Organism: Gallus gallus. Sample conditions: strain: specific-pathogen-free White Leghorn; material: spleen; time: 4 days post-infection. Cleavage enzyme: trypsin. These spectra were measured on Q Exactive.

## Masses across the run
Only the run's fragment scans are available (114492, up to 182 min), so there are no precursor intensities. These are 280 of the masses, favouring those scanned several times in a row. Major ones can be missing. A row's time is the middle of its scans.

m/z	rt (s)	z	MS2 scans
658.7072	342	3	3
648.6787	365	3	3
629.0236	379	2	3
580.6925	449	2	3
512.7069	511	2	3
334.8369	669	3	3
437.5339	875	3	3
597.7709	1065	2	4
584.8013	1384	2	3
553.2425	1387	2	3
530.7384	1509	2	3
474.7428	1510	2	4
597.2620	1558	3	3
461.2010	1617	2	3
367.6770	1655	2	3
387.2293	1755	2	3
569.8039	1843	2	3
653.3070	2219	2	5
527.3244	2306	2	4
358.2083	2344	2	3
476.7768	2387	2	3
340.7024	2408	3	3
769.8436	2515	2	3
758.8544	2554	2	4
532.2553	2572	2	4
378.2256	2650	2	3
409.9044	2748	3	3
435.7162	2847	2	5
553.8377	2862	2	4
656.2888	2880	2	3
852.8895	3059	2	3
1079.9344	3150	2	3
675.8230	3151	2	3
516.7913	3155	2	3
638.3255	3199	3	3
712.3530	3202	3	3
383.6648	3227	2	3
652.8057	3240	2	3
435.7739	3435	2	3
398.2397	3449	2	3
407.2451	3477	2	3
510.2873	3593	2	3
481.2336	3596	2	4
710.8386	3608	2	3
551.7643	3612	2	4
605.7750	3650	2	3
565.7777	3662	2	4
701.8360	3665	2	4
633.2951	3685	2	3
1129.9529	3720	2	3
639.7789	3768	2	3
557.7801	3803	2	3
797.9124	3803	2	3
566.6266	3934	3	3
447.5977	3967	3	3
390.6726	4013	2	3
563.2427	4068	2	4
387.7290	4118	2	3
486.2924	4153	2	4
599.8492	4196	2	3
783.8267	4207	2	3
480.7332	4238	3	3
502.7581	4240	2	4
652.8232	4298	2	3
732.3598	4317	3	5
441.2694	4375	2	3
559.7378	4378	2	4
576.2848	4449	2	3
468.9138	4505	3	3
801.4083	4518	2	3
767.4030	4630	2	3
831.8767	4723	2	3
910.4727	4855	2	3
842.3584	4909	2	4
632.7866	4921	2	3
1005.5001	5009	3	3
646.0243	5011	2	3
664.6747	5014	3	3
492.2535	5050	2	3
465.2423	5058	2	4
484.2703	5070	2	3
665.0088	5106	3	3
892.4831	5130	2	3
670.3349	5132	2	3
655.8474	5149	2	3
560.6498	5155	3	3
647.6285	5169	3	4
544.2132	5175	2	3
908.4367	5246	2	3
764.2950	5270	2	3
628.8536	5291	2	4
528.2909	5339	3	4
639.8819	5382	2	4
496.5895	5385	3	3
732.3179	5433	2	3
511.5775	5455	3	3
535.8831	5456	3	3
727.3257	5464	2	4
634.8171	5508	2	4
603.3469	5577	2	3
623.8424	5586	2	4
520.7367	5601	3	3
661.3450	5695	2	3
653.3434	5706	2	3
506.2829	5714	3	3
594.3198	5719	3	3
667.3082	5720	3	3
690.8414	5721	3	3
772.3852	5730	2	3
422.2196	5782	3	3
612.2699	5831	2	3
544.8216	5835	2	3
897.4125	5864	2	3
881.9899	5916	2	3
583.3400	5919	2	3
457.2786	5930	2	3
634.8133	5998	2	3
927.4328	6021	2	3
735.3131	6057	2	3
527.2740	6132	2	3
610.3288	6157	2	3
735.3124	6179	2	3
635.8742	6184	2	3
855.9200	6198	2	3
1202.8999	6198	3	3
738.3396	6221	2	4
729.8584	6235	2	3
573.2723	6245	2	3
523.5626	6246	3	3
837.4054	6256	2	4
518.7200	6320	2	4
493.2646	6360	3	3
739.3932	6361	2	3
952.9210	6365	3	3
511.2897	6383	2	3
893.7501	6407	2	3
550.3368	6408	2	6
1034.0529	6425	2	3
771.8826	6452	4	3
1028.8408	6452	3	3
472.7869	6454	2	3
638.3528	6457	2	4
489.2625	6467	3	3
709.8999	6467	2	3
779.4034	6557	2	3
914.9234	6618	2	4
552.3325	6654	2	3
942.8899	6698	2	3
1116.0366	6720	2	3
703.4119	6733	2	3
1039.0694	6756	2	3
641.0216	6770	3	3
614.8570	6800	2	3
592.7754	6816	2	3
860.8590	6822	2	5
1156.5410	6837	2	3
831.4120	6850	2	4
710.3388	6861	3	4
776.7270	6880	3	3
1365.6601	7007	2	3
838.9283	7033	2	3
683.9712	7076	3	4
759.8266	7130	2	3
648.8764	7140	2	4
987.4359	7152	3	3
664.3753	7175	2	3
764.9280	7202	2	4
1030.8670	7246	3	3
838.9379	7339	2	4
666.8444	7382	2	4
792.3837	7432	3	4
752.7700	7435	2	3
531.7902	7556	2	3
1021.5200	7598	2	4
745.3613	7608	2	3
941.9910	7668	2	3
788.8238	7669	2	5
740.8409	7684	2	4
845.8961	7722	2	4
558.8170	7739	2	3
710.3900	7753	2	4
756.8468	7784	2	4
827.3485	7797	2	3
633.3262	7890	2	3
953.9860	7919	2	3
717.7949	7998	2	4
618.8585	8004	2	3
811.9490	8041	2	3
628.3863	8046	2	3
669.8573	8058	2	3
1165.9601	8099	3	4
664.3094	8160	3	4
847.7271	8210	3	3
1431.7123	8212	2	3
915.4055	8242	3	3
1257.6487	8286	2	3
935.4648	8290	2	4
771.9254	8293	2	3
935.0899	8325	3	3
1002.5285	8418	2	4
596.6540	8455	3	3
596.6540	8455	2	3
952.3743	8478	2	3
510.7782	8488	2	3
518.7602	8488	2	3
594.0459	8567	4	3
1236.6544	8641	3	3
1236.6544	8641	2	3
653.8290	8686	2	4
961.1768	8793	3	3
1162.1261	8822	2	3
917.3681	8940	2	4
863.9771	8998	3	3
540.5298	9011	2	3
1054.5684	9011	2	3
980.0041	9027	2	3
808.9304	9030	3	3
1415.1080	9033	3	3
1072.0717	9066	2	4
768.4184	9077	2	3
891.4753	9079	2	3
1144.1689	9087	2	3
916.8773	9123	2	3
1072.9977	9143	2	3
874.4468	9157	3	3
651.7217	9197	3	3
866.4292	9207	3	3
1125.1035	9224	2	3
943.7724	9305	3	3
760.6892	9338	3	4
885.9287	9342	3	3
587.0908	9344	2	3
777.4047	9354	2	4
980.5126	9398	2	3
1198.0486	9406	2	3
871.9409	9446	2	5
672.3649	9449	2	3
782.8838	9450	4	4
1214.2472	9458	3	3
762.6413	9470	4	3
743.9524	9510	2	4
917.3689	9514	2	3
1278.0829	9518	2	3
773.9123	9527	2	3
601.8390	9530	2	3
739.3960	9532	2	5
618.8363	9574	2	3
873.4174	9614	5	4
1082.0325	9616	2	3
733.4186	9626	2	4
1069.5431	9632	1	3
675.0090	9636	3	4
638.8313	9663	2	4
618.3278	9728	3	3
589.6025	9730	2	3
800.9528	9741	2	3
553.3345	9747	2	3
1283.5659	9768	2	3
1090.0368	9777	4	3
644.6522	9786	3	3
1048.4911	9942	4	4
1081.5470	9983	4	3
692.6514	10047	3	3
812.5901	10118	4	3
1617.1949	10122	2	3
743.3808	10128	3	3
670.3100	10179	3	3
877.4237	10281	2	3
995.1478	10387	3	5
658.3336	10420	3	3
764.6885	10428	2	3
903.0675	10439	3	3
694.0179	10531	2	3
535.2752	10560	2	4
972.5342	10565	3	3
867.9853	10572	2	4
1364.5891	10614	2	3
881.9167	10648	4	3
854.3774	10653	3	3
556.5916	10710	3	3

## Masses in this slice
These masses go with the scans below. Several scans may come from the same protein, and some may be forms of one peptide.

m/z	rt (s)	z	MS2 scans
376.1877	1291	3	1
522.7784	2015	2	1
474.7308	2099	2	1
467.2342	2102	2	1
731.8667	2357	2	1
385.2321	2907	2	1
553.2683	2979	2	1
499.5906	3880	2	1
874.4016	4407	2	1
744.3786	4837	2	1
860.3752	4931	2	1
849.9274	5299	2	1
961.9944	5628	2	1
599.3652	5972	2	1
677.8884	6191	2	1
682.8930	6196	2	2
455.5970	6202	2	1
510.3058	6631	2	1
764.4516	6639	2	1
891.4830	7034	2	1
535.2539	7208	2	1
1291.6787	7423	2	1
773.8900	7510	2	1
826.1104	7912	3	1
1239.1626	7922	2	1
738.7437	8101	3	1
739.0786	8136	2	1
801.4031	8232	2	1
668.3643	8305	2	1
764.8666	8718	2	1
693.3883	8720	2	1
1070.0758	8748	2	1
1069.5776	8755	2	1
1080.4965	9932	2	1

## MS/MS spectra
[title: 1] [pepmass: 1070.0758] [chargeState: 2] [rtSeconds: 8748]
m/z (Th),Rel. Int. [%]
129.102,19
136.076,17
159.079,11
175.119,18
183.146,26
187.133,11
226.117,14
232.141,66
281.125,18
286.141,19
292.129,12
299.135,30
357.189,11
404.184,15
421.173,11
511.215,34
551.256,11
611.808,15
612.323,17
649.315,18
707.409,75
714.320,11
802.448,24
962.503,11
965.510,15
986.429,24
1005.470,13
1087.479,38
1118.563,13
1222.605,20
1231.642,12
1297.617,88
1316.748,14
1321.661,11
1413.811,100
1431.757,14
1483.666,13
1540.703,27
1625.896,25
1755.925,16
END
Peptide call: TIPSNPDPPSAAILVVYLDR isolated at M+1 75%
Source protein: Extended synaptotagmin-1 (ESYT1, A0A8V1A7T0), if the peptide is right
Ion assignments:
  175.119 y1
  1316.748 y12
  1413.811 y13
  707.409 y13^2+
  1625.896 y15
  962.503 y18^2+
  281.125 int(PSN-H2O)
  299.135 int(PSN)
  511.215 int(PSNPD)
  136.076 immonium Y

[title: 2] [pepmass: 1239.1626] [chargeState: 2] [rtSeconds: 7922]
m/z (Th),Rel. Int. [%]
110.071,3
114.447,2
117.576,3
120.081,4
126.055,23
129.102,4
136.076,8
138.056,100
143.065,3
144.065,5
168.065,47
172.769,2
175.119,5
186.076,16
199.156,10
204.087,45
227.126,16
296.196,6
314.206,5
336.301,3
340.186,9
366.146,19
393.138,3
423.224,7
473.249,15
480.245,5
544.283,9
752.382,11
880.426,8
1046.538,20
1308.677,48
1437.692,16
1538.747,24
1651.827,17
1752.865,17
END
Peptide call: LLSAPELTLTEPFALQHAAPNSR isolated at M+1 90%
Source protein: Extended synaptotagmin-1 (ESYT1, A0A8V1A7T0)
Ion assignments:
  175.119 y1
  473.249 y4
  544.283 y5
  752.382 y7
  880.426 y8
  1308.677 y12
  1538.747 y14
  1651.827 y15
  1046.538 y19^2+
  314.206 b3
  296.196 b3-H2O
  340.186 int(PEL)
  110.071 immonium H
  120.081 immonium F

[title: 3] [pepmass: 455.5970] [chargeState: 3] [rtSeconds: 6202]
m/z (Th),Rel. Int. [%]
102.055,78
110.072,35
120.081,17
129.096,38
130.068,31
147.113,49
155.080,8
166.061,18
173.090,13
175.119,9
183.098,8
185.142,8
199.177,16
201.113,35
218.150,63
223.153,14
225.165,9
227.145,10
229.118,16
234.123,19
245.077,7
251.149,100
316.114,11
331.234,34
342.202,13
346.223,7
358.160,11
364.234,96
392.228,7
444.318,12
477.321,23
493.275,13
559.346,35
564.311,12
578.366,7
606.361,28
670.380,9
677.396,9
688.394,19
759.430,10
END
Peptide call: IHLLEAEDLIAK 99%
Source protein: Extended synaptotagmin-1 (ESYT1, A0A8V1A7T0)
Ion assignments:
  147.113 y1
  218.150 y2
  331.234 y3
  444.318 y4
  559.346 y5
  688.394 y6
  759.430 y7
  251.149 b2
  364.234 b3
  477.321 b4
  606.361 b5
  677.396 b6
  670.380 y6-H2O
  346.223 b3-H2O
  223.153 a2
  578.366 a5
  229.118 int(DL)
  245.077 int(ED)
  316.114 int(AED)
  342.202 int(DLI)
  358.160 int(EDL)
  493.275 int(HLLE)
  102.055 immonium E
  110.072 immonium H

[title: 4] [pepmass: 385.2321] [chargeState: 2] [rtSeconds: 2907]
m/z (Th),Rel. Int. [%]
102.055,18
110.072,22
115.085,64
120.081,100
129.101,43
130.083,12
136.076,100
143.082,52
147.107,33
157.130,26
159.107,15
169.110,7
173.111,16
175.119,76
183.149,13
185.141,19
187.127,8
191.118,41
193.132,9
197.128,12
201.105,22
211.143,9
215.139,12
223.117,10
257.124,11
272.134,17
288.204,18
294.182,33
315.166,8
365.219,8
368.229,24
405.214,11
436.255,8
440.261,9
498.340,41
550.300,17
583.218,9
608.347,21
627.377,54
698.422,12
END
Peptide call: AAELPLR 99%
Source protein: Extended synaptotagmin-1 (ESYT1, A0A8V1A7T0)
Ion assignments:
  175.119 y1
  288.204 y2
  498.340 y4
  627.377 y5
  698.422 y6
  143.082 b2
  368.229 y3-NH3
  115.085 a2
  102.055 immonium E

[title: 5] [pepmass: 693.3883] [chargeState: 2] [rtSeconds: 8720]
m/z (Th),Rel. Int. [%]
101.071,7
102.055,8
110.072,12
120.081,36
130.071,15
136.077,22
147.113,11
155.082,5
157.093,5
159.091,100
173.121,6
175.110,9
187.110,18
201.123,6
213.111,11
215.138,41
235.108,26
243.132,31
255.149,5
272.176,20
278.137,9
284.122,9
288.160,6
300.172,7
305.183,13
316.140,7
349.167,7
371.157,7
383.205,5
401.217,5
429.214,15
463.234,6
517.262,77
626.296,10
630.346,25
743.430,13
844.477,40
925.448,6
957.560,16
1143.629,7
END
Peptide call: LEWLTLLPDASK 99%
Source protein: Extended synaptotagmin-1 (ESYT1, A0A8V1A7T0)
Ion assignments:
  147.113 y1
  305.183 y3
  517.262 y5
  630.346 y6
  743.430 y7
  844.477 y8
  957.560 y9
  243.132 b2
  429.214 b3
  215.138 a2
  401.217 a3
  272.176 int(WL-CO)
  284.122 int(PDA)
  300.172 int(WL)
  371.157 int(PDAS)
  102.055 immonium E
  159.091 immonium W

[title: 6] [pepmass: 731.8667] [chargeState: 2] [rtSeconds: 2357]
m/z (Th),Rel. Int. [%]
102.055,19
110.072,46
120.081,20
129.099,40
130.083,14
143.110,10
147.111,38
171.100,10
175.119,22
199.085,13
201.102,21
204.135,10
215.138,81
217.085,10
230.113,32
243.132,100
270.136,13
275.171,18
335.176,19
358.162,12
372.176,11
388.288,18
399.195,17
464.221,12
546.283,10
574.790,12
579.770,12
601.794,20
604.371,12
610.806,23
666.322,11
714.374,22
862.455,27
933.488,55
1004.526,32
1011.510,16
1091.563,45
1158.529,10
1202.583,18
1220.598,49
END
Peptide call: LEESAAEETDKLK 99%
Source protein: THO complex subunit 2 (THOC2, A0A8V0YJR6)
Ion assignments:
  147.111 y1
  388.288 y3
  604.371 y5
  862.455 y7
  933.488 y8
  1004.526 y9
  1091.563 y10
  546.283 y10^2+
  1220.598 y11
  610.806 y11^2+
  243.132 b2
  372.176 b3
  1202.583 y11-H2O
  601.794 y11-H2O^2+
  666.322 y12-H2O^2+
  215.138 a2
  230.113 int(SAA)
  102.055 immonium E

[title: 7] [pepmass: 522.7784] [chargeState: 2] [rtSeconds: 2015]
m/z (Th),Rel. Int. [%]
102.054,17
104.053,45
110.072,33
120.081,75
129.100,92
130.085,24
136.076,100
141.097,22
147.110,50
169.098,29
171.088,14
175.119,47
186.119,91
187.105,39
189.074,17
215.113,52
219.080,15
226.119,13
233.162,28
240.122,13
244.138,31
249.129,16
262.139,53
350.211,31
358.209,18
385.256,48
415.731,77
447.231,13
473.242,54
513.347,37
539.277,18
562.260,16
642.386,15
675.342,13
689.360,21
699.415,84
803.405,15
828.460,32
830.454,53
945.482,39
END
Peptide call: VDMGEKPLR 99%
Source protein: Extended synaptotagmin-1 (ESYT1, A0A8V1A7T0)
Ion assignments:
  175.119 y1
  385.256 y3
  513.347 y4
  642.386 y5
  699.415 y6
  350.211 y6^2+
  830.454 y7
  415.731 y7^2+
  945.482 y8
  473.242 y8^2+
  187.105 a2
  102.054 immonium E
  104.053 immonium M

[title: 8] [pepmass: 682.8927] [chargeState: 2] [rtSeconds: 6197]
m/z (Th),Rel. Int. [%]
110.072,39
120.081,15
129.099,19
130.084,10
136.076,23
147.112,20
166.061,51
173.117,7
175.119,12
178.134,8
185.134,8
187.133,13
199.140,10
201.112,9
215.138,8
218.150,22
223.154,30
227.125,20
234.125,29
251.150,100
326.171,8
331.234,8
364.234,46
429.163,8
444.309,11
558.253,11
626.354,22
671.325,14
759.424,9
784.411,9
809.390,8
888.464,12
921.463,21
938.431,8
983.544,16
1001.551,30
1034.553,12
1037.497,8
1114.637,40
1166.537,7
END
Same neutral mass as scan 3, in a different charge state and at about the same time. Shared peaks include that scan's b2, b3, y1, y2, y3 and y7.
Peptide call: IHLLEAEDLIAK 99%
Source protein: Extended synaptotagmin-1 (ESYT1, A0A8V1A7T0)
Ion assignments:
  147.112 y1
  218.150 y2
  331.234 y3
  759.424 y7
  888.464 y8
  1001.551 y9
  1114.637 y10
  626.354 y11^2+
  251.150 b2
  364.234 b3
  921.463 b8
  1034.553 b9
  130.084 y1-NH3
  983.544 y9-H2O
  223.154 a2
  110.072 immonium H

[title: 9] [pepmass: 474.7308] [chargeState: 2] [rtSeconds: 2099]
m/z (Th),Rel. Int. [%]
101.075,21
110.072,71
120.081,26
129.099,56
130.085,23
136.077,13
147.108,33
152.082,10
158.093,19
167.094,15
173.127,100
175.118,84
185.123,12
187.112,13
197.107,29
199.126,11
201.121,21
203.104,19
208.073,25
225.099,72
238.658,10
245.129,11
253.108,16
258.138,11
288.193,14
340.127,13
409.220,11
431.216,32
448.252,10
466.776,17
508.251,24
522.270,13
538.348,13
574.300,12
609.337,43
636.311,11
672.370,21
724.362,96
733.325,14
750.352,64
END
Peptide call: SHDSLSFR 99%
Source protein: THO complex subunit 2 (THOC2, A0A8V0YJR6)
Ion assignments:
  175.118 y1
  409.220 y3
  609.337 y5
  724.362 y6
  431.216 y7^2+
  225.099 b2
  340.127 b3
  158.093 y1-NH3
  197.107 a2
  110.072 immonium H
  120.081 immonium F

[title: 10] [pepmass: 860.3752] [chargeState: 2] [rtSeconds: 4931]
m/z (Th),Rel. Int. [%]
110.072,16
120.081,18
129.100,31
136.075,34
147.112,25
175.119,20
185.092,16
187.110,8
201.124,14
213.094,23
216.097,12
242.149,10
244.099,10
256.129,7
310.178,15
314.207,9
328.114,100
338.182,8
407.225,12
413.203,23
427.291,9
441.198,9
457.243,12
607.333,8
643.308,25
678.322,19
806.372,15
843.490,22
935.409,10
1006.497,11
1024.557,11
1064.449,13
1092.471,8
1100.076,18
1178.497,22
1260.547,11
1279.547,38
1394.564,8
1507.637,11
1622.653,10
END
Peptide call: not identified

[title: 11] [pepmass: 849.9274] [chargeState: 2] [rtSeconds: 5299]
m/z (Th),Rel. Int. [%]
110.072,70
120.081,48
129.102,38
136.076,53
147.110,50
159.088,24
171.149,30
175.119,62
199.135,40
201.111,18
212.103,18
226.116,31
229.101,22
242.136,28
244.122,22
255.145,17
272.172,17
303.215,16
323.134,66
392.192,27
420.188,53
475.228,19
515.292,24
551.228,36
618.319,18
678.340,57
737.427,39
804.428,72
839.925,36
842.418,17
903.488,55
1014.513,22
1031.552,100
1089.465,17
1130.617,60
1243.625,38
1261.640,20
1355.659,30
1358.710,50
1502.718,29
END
Peptide call: EPNPMVQVSVQDVTR 99%
Source protein: Extended synaptotagmin-1 (ESYT1, A0A8V1A7T0)
Ion assignments:
  175.119 y1
  618.319 y5
  804.428 y7
  903.488 y8
  1031.552 y9
  1130.617 y10
  1358.710 y12
  1014.513 y9-NH3
  323.134 b3-H2O
  420.188 b4-H2O
  551.228 b5-H2O
  212.103 int(PN)
  229.101 int(PM)

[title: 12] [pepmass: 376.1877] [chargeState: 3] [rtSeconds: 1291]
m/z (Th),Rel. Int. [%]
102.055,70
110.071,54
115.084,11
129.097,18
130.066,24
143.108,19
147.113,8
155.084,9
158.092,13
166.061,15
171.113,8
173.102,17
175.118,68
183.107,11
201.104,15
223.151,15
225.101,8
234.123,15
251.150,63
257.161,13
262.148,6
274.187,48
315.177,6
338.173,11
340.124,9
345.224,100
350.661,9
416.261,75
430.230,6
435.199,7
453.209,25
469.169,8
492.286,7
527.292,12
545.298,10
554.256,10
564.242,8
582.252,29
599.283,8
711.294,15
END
Peptide call: LHSDEEAAVR 99%
Source protein: Extended synaptotagmin-1 (ESYT1, A0A8V1A7T0)
Ion assignments:
  175.118 y1
  274.187 y2
  345.224 y3
  416.261 y4
  251.150 b2
  453.209 b4
  582.252 b5
  711.294 b6
  158.092 y1-NH3
  257.161 y2-NH3
  527.292 y5-H2O
  435.199 b4-H2O
  564.242 b5-H2O
  554.256 a5
  171.113 int(AV)
  340.124 int(HSD)
  469.169 int(HSDE)
  102.055 immonium E
  110.071 immonium H

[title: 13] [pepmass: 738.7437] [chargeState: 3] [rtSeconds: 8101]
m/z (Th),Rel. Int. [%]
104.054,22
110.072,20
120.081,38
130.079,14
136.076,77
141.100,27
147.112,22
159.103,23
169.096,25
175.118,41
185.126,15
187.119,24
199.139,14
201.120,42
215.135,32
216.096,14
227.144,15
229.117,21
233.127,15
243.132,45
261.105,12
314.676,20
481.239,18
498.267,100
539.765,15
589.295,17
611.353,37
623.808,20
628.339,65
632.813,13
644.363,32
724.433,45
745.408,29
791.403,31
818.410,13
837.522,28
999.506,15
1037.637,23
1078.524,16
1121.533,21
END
Peptide call: APPKDPPDPYVSLLLLPPER 99%
Source protein: Extended synaptotagmin-1 (ESYT1, A0A8V1A7T0)
Ion assignments:
  175.118 y1
  498.267 y4
  611.353 y5
  724.433 y6
  837.522 y7
  1037.637 y9
  169.096 b2
  818.410 b8
  1078.524 b10
  539.765 b10^2+
  589.295 b11^2+
  632.813 b12^2+
  481.239 y4-NH3
  623.808 b12-H2O^2+
  141.100 a2
  136.076 immonium Y

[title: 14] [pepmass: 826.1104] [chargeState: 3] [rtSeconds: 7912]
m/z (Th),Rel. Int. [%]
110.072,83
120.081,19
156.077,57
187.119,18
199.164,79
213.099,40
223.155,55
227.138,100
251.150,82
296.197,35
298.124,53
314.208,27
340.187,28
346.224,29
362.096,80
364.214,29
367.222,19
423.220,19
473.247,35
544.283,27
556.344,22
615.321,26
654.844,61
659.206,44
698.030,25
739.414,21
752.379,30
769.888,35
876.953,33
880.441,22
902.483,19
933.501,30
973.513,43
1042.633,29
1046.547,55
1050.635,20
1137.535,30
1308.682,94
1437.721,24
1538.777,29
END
Peptide call: LLSAPELTLTEPFALQHAAPNSR 99%
Source protein: Extended synaptotagmin-1 (ESYT1, A0A8V1A7T0)
Ion assignments:
  473.247 y4
  544.283 y5
  615.321 y6
  752.379 y7
  880.441 y8
  1308.682 y12
  654.844 y12^2+
  1437.721 y13
  1538.777 y14
  769.888 y14^2+
  876.953 y16^2+
  933.501 y17^2+
  1046.547 y19^2+
  314.208 b3
  296.197 b3-H2O
  340.187 int(PEL)
  110.072 immonium H
  120.081 immonium F

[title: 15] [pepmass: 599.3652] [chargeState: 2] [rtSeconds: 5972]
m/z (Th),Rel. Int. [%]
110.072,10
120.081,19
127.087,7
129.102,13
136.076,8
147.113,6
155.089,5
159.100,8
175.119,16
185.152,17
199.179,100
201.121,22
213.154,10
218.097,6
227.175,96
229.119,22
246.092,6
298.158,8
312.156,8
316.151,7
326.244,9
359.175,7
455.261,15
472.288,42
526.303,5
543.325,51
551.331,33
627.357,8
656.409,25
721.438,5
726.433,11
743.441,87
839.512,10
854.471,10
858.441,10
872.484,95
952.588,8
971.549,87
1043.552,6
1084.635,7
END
Peptide call: LLVESIAPSIR 99%
Source protein: Extended synaptotagmin-1 (ESYT1, A0A8V1A7T0)
Ion assignments:
  175.119 y1
  472.288 y4
  543.325 y5
  656.409 y6
  743.441 y7
  872.484 y8
  971.549 y9
  1084.635 y10
  227.175 b2
  326.244 b3
  726.433 b7
  455.261 y4-NH3
  526.303 y5-NH3
  854.471 y8-H2O
  199.179 a2
  229.119 int(VE)
  316.151 int(VES)

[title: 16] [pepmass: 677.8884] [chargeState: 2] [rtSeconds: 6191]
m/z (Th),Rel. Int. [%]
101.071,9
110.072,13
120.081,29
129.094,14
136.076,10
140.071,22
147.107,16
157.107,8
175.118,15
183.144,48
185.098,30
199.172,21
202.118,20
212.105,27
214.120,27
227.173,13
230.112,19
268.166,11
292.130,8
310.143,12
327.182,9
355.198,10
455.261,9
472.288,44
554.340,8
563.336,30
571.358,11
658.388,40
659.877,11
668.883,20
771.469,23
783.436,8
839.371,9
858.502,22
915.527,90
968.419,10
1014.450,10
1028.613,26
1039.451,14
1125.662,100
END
Peptide call: QTPLGSLSVPLSR 99%
Source protein: Extended synaptotagmin-1 (ESYT1, A0A8V1A7T0)
Ion assignments:
  175.118 y1
  472.288 y4
  571.358 y5
  658.388 y6
  771.469 y7
  858.502 y8
  915.527 y9
  1028.613 y10
  1125.662 y11
  563.336 y11^2+
  230.112 b2
  157.107 y1-H2O
  455.261 y4-NH3
  212.105 b2-H2O
  310.143 b3-NH3
  101.071 a1
  202.118 a2
  668.883 p-H2O^2+
  268.166 int(PLG)
  355.198 int(PLGS)

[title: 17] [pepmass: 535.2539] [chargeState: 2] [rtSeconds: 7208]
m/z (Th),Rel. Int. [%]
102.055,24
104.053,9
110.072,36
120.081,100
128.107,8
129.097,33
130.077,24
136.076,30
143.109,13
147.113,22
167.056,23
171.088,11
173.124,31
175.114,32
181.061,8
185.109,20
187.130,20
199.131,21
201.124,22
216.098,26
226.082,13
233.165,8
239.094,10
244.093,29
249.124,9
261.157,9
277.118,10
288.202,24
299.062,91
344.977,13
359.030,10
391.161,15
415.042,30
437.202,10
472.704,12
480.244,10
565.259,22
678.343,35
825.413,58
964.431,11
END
Peptide call: NEFLQLC[Methylthio]R isolated at M+1 98%
Source protein: THO complex subunit 2 (THOC2, A0A8V0YJR6)
Ion assignments:
  437.202 y3
  565.259 y4
  678.343 y5
  825.413 y6
  244.093 b2
  391.161 b3
  226.082 b2-H2O
  216.098 a2
  102.055 immonium E
  120.081 immonium F

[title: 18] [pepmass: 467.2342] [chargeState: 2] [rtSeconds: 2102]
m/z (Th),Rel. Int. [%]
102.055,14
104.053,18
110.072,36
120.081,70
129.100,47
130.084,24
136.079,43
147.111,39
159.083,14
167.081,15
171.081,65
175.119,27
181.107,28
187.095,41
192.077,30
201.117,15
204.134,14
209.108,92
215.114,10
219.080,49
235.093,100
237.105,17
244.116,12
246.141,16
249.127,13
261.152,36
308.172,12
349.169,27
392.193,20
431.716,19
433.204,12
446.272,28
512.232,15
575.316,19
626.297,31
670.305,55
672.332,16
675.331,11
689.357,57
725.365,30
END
Peptide call: AHVSFMGGK 99%
Source protein: Extended synaptotagmin-1 (ESYT1, A0A8V1A7T0)
Ion assignments:
  147.111 y1
  204.134 y2
  392.193 y4
  626.297 y6
  725.365 y7
  431.716 y8^2+
  308.172 b3
  130.084 y1-NH3
  181.107 a2
  104.053 immonium M
  110.072 immonium H
  120.081 immonium F

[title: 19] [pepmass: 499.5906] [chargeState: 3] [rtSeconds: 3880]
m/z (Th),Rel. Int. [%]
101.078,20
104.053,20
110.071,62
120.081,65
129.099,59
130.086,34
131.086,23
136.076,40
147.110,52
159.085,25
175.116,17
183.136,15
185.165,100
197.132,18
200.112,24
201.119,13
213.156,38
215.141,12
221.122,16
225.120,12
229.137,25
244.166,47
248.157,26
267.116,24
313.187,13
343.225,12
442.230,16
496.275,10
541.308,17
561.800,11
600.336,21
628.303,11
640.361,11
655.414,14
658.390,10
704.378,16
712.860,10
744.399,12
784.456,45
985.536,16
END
Peptide call: ASNTHLQTFTFTK isolated at M+1 99%
Source protein: Extended synaptotagmin-1 (ESYT1, A0A8V1A7T0)
Ion assignments:
  147.110 y1
  248.157 y2
  496.275 y4
  744.399 y6
  985.536 y8
  561.800 y9^2+
  712.860 y12^2+
  130.086 y1-NH3
  110.071 immonium H
  120.081 immonium F

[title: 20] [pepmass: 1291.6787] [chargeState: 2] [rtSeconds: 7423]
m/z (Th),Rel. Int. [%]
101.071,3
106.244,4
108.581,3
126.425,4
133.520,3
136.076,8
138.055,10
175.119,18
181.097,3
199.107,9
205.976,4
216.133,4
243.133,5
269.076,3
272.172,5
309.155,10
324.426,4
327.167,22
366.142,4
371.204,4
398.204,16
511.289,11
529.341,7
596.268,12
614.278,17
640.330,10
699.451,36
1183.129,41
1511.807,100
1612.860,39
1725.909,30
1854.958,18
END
Peptide call: unidentified

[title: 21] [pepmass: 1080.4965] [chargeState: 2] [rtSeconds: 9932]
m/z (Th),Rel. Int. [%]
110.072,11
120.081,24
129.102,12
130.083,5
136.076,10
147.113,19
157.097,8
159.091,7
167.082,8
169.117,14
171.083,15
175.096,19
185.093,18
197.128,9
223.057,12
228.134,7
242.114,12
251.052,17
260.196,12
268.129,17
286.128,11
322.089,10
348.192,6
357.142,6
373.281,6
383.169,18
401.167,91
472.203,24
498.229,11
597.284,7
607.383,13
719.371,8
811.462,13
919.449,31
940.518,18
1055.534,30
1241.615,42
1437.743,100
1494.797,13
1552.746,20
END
Peptide call: TC[Methylthio]APSTDPVWDEGFSFLIK isolated at M+1 99%
Source protein: Extended synaptotagmin-1 (ESYT1, A0A8V1A7T0)
Ion assignments:
  147.113 y1
  260.196 y2
  373.281 y3
  607.383 y5
  811.462 y7
  940.518 y8
  1055.534 y9
  1241.615 y10
  1437.743 y12
  719.371 y12^2+
  1552.746 y13
  919.449 y16^2+
  251.052 b2
  322.089 b3
  129.102 y1-H2O
  223.057 a2
  157.097 int(PS-CO)
  167.082 int(PS-H2O)
  185.093 int(PS)
  197.128 int(PV)
  348.192 int(SFL)
  401.167 int(PSTD)
  597.284 int(PSTDPV)
  120.081 immonium F
  159.091 immonium W

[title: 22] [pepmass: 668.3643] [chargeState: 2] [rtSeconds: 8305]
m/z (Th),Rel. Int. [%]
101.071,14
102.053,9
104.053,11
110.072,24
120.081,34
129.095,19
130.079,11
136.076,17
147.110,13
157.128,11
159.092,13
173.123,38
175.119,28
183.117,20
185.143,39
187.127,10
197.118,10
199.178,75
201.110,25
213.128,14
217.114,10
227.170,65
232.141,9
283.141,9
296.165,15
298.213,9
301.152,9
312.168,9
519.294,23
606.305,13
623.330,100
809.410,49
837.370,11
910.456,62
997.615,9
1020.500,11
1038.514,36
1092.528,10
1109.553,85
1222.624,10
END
Peptide call: ILAQTWPFFGR 99%
Source protein: Extended synaptotagmin-1 (ESYT1, A0A8V1A7T0)
Ion assignments:
  175.119 y1
  232.141 y2
  623.330 y5
  312.168 y5^2+
  809.410 y6
  910.456 y7
  1038.514 y8
  1109.553 y9
  298.213 b3
  606.305 y5-NH3
  1020.500 y8-H2O
  1092.528 y9-NH3
  199.178 a2
  283.141 int(AQT-H2O)
  301.152 int(AQT)
  101.071 immonium Q
  120.081 immonium F
  159.092 immonium W

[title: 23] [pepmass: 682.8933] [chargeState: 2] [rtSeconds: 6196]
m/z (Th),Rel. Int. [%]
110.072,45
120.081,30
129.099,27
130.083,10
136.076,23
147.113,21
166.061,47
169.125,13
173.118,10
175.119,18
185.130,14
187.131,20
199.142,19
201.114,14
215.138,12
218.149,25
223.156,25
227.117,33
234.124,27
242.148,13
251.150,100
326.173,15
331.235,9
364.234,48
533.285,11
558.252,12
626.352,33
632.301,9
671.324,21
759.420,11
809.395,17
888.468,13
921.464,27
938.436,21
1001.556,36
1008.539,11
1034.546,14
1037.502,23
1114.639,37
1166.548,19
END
The same precursor as scan 8 and at about the same time. Shared peaks include that scan's y1, y2, y3, y7, y8, y9, y10 and y11^2+.
Peptide call: IHLLEAEDLIAK 99%
Source protein: Extended synaptotagmin-1 (ESYT1, A0A8V1A7T0)
Ion assignments:
  147.113 y1
  218.149 y2
  331.235 y3
  759.420 y7
  888.468 y8
  1001.556 y9
  1114.639 y10
  626.352 y11^2+
  251.150 b2
  364.234 b3
  921.464 b8
  1034.546 b9
  223.156 a2
  185.130 int(IA)
  110.072 immonium H

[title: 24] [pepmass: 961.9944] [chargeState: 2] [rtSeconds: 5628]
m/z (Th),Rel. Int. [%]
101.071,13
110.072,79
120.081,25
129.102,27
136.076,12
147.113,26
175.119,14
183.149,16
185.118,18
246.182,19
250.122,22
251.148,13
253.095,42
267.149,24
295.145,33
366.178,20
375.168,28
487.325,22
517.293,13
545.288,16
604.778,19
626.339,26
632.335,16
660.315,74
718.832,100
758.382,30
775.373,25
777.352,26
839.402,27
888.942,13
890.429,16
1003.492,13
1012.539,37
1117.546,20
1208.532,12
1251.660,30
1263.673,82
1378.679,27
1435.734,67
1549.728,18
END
Peptide call: FFLHDPAHQDLDIQVK 99%
Source protein: Extended synaptotagmin-1 (ESYT1, A0A8V1A7T0)
Ion assignments:
  147.113 y1
  246.182 y2
  487.325 y4
  1263.673 y11
  632.335 y11^2+
  758.382 y13^2+
  295.145 b2
  545.288 b4
  660.315 b5
  604.778 b10^2+
  718.832 b12^2+
  1549.728 b13
  775.373 b13^2+
  839.402 b14^2+
  888.942 b15^2+
  129.102 y1-H2O
  267.149 a2
  517.293 a4
  253.095 int(HD)
  366.178 int(LHD)
  101.071 immonium Q
  110.072 immonium H
  120.081 immonium F

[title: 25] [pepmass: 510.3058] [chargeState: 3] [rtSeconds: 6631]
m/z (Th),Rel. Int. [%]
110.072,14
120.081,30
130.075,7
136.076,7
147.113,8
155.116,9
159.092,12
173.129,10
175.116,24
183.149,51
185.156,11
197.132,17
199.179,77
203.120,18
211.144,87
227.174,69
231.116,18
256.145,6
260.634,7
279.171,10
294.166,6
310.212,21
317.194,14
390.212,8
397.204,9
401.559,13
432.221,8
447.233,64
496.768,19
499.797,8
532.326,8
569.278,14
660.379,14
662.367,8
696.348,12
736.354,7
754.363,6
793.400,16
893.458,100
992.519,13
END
Peptide call: LLVPLVPNLHDAAR isolated at M+1 99%
Source protein: Extended synaptotagmin-1 (ESYT1, A0A8V1A7T0)
Ion assignments:
  175.116 y1
  317.194 y3
  432.221 y4
  569.278 y5
  893.458 y8
  447.233 y8^2+
  992.519 y9
  496.768 y9^2+
  401.559 y11^3+
  227.174 b2
  199.179 a2
  183.149 int(PL-CO)
  211.144 int(PL)
  310.212 int(LVP)
  110.072 immonium H

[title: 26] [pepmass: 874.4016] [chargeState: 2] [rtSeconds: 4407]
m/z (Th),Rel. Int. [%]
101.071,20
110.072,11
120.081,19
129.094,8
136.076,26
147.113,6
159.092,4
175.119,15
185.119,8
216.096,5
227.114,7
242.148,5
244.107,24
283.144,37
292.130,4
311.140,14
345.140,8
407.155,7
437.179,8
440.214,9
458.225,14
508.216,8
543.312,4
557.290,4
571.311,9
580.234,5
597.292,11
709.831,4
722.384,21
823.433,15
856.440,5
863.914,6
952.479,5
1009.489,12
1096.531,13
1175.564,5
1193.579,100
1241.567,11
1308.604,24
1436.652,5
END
Peptide call: FYQDPSGETPSSLYR isolated at M+1 99%
Source protein: THO complex subunit 2 (THOC2, A0A8V0YJR6)
Ion assignments:
  175.119 y1
  722.384 y6
  823.433 y7
  952.479 y8
  1009.489 y9
  1096.531 y10
  1193.579 y11
  597.292 y11^2+
  1308.604 y12
  1436.652 y13
  311.140 b2
  1175.564 y11-H2O
  709.831 y13-H2O^2+
  283.144 a2
  292.130 int(YQ)
  407.155 int(YQD)
  101.071 immonium Q
  120.081 immonium F
  136.076 immonium Y

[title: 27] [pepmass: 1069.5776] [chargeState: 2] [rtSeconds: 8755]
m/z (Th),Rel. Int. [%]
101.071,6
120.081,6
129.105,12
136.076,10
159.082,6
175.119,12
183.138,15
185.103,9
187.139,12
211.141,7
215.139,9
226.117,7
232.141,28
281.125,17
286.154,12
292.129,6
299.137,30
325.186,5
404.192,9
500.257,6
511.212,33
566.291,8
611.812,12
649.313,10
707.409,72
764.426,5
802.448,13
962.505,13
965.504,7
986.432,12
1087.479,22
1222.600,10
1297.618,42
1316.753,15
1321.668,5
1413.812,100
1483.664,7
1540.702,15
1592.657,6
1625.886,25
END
Peptide call: TIPSNPDPPSAAILVVYLDR 90%
Source protein: Extended synaptotagmin-1 (ESYT1, A0A8V1A7T0)
Ion assignments:
  175.119 y1
  566.291 y4
  764.426 y6
  1316.753 y12
  1413.812 y13
  707.409 y13^2+
  1625.886 y15
  962.505 y18^2+
  215.139 b2
  511.212 int(PSNPD)
  136.076 immonium Y

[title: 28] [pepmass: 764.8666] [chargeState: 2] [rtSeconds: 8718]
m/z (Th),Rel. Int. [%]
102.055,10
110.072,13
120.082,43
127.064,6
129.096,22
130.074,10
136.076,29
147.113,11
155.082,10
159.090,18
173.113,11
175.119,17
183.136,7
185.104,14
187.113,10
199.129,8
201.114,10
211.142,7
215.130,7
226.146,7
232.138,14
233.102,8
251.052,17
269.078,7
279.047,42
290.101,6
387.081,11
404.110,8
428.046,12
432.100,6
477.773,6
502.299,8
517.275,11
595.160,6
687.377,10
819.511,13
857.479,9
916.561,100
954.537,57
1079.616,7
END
Peptide call: EC[Methylthio]GNYPGFLTILR 90%
Source protein: THO complex subunit 2 (THOC2, A0A8V0YJR6)
Ion assignments:
  175.119 y1
  819.511 y7
  916.561 y8
  1079.616 y9
  279.047 b2
  432.100 b4-H2O
  595.160 b5-H2O
  102.055 a1
  251.052 a2
  155.082 int(PG)
  120.082 immonium F
  136.076 immonium Y
Probably co-isolated: C[Methylthio]EC[Methylthio]FPGLAVGLDGR, 2+, precursor 764.82. Ions: b3 428.046, y5 517.275, y7 687.377, y9 857.479, y10 954.537

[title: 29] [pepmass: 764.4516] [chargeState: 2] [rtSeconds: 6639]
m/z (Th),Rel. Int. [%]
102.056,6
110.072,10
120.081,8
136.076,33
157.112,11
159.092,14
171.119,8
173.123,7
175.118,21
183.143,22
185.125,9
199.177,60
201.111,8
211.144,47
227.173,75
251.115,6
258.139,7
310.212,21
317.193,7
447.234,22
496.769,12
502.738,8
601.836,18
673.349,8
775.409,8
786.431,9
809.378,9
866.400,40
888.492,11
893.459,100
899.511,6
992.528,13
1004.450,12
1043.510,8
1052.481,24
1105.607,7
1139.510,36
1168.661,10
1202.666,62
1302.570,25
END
Peptide call: LLVPLVPNLHDAAR 99%
Source protein: Extended synaptotagmin-1 (ESYT1, A0A8V1A7T0)
Ion assignments:
  175.118 y1
  317.193 y3
  893.459 y8
  447.234 y8^2+
  992.528 y9
  496.769 y9^2+
  1105.607 y10
  1202.666 y11
  601.836 y11^2+
  227.173 b2
  211.144 int(PL)
  310.212 int(LVP)
  110.072 immonium H

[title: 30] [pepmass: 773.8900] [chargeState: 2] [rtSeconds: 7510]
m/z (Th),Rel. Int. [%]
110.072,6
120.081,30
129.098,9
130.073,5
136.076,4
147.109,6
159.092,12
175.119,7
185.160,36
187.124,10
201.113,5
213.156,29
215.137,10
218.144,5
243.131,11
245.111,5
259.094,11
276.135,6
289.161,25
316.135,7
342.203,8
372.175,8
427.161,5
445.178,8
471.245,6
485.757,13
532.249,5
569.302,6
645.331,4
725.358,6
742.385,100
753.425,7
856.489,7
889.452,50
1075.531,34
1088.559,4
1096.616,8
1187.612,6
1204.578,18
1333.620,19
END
Peptide call: VLEEWFPLQDGGR isolated at M+1 99%
Source protein: Extended synaptotagmin-1 (ESYT1, A0A8V1A7T0)
Ion assignments:
  175.119 y1
  289.161 y3
  532.249 y5
  645.331 y6
  742.385 y7
  889.452 y8
  1075.531 y9
  1204.578 y10
  1333.620 y11
  213.156 b2
  342.203 b3
  471.245 b4
  725.358 y7-NH3
  259.094 int(EE)
  372.175 int(LEE)
  120.081 immonium F
  159.092 immonium W

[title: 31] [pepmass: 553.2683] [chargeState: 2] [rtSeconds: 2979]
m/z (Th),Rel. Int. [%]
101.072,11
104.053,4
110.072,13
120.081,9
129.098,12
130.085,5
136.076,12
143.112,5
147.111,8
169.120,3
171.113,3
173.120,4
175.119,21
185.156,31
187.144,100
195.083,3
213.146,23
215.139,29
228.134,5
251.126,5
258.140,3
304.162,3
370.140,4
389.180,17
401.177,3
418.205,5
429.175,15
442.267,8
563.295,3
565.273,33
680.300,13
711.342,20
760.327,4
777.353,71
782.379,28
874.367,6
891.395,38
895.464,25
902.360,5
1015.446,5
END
Peptide call: TLNPDFNER 99%
Source protein: Extended synaptotagmin-1 (ESYT1, A0A8V1A7T0)
Ion assignments:
  175.119 y1
  304.162 y2
  418.205 y3
  565.273 y4
  680.300 y5
  777.353 y6
  389.180 y6^2+
  891.395 y7
  215.139 b2
  401.177 y3-NH3
  760.327 y6-NH3
  874.367 y7-NH3
  187.144 a2
  228.134 int(LN)
  120.081 immonium F

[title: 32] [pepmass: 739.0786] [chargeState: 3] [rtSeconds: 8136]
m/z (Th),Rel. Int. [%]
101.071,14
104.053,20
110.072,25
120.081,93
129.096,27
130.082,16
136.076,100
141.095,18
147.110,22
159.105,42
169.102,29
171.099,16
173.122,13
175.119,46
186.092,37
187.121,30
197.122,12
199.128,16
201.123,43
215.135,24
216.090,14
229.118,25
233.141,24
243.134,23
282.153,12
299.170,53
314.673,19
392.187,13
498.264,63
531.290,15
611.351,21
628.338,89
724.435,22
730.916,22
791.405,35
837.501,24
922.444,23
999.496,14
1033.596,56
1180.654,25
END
Peptide call: APPKDPPDPYVSLLLLPPER isolated at M+1 60%
Source protein: Extended synaptotagmin-1 (ESYT1, A0A8V1A7T0), if the peptide is right
Ion assignments:
  175.119 y1
  498.264 y4
  611.351 y5
  724.435 y6
  136.076 immonium Y

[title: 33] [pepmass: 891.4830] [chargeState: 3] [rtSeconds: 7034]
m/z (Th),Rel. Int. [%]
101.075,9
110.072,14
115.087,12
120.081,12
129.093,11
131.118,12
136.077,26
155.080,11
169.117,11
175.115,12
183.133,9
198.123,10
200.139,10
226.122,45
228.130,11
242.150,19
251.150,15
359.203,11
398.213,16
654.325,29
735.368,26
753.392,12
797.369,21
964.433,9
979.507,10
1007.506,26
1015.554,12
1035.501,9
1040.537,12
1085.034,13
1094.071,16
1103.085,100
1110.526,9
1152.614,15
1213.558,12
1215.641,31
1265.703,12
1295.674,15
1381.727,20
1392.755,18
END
Peptide call: LQPQPSSAQLEQVLHTNSLLQPSR isolated at M+1 90%
Source protein: Extended synaptotagmin-1 (ESYT1, A0A8V1A7T0)
Ion assignments:
  359.203 y3
  1015.554 y9
  1152.614 y10
  1265.703 y11
  1103.085 y20^2+
  1215.641 y22^2+
  242.150 b2
  1094.071 y20-H2O^2+
  110.072 immonium H

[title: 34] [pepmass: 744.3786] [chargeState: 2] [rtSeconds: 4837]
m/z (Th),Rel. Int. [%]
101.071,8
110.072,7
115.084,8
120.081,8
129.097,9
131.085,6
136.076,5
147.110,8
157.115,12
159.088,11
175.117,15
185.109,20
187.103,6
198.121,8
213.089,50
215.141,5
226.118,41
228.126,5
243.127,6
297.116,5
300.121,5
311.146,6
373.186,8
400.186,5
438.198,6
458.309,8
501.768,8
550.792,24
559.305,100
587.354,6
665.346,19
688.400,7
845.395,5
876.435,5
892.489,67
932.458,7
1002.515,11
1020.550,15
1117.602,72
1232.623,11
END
Peptide call: ASPDPQFGTEAVLR 99%
Source protein: Extended synaptotagmin-1 (ESYT1, A0A8V1A7T0)
Ion assignments:
  175.117 y1
  458.309 y4
  587.354 y5
  688.400 y6
  892.489 y8
  1020.550 y9
  1117.602 y10
  559.305 y10^2+
  1232.623 y11
  665.346 y12^2+
  501.768 y9-H2O^2+
  550.792 y10-NH3^2+
  213.089 int(PD)
  226.118 int(PQ)
  300.121 int(SPD)
  373.186 int(PQF)
  438.198 int(PDPQ)
  101.071 immonium Q
  120.081 immonium F

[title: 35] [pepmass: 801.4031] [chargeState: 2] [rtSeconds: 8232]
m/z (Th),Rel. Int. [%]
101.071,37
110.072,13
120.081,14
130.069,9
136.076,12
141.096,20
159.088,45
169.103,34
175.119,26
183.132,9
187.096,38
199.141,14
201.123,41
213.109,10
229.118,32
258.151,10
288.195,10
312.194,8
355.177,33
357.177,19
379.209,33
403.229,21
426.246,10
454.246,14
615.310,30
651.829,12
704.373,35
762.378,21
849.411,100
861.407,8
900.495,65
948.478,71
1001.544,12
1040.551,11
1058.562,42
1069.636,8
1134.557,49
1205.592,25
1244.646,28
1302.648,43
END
Peptide call: GELPAWVSFPDVER 99%
Source protein: Extended synaptotagmin-1 (ESYT1, A0A8V1A7T0)
Ion assignments:
  175.119 y1
  403.229 y3
  615.310 y5
  762.378 y6
  849.411 y7
  948.478 y8
  1134.557 y9
  1205.592 y10
  1302.648 y11
  651.829 y11^2+
  355.177 int(PAW)
  454.246 int(PAWV)
  120.081 immonium F

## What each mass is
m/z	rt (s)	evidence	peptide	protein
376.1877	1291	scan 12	LHSDEEAAVR	ESYT1
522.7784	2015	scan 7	VDMGEKPLR	ESYT1
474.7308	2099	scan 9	SHDSLSFR	THOC2
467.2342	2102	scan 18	AHVSFMGGK	ESYT1
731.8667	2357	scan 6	LEESAAEETDKLK	THOC2
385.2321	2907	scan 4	AAELPLR	ESYT1
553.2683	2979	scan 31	TLNPDFNER	ESYT1
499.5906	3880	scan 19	ASNTHLQTFTFTK isolated at M+1	ESYT1
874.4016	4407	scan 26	FYQDPSGETPSSLYR isolated at M+1	THOC2
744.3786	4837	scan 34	ASPDPQFGTEAVLR	ESYT1
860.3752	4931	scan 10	unassigned	-
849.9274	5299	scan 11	EPNPMVQVSVQDVTR	ESYT1
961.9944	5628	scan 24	FFLHDPAHQDLDIQVK	ESYT1
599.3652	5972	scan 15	LLVESIAPSIR	ESYT1
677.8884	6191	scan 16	QTPLGSLSVPLSR	ESYT1
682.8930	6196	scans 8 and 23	IHLLEAEDLIAK	ESYT1
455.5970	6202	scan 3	IHLLEAEDLIAK	ESYT1
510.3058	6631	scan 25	LLVPLVPNLHDAAR isolated at M+1	ESYT1
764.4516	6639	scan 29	LLVPLVPNLHDAAR	ESYT1
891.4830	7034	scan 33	LQPQPSSAQLEQVLHTNSLLQPSR isolated at M+1	ESYT1
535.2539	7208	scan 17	NEFLQLC[Methylthio]R isolated at M+1	THOC2
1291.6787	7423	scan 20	unassigned	-
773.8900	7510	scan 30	VLEEWFPLQDGGR isolated at M+1	ESYT1
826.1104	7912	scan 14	LLSAPELTLTEPFALQHAAPNSR	ESYT1
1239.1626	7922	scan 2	LLSAPELTLTEPFALQHAAPNSR isolated at M+1	ESYT1
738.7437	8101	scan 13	APPKDPPDPYVSLLLLPPER	ESYT1
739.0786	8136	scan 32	APPKDPPDPYVSLLLLPPER isolated at M+1 (uncertain)	ESYT1, if the peptide is right
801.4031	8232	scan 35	GELPAWVSFPDVER	ESYT1
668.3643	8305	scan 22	ILAQTWPFFGR	ESYT1
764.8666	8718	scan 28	EC[Methylthio]GNYPGFLTILR	THOC2
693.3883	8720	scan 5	LEWLTLLPDASK	ESYT1
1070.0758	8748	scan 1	TIPSNPDPPSAAILVVYLDR isolated at M+1 (uncertain)	ESYT1, if the peptide is right
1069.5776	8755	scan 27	TIPSNPDPPSAAILVVYLDR	ESYT1
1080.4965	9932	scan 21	TC[Methylthio]APSTDPVWDEGFSFLIK isolated at M+1	ESYT1

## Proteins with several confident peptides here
- Scans 2, 3, 4, 5, 7, 8, 11, 12, 13, 14, 15, 16, 18, 19, 21, 22, 23, 24, 25, 27, 29, 30, 31, 33, 34 and 35: 22 peptides of Extended synaptotagmin-1 (ESYT1, A0A8V1A7T0). These scans cover residues 64-73, 84-97, 104-114, 119-151, 267-280, 387-399, 406-417, 427-446, 458-472, 491-506, 511-546, 589-614, 720-743, 759-765, 788-806, 951-970, 984-992 and 1013-1021 of its 1053 residues. Scans 1 and 32 may belong here too.
- Scans 6, 9, 17, 26 and 28: 5 peptides of THO complex subunit 2 (THOC2, A0A8V0YJR6). These scans cover residues 19-26, 33-40, 251-265, 1074-1086 and 1232-1244 of its 1607 residues.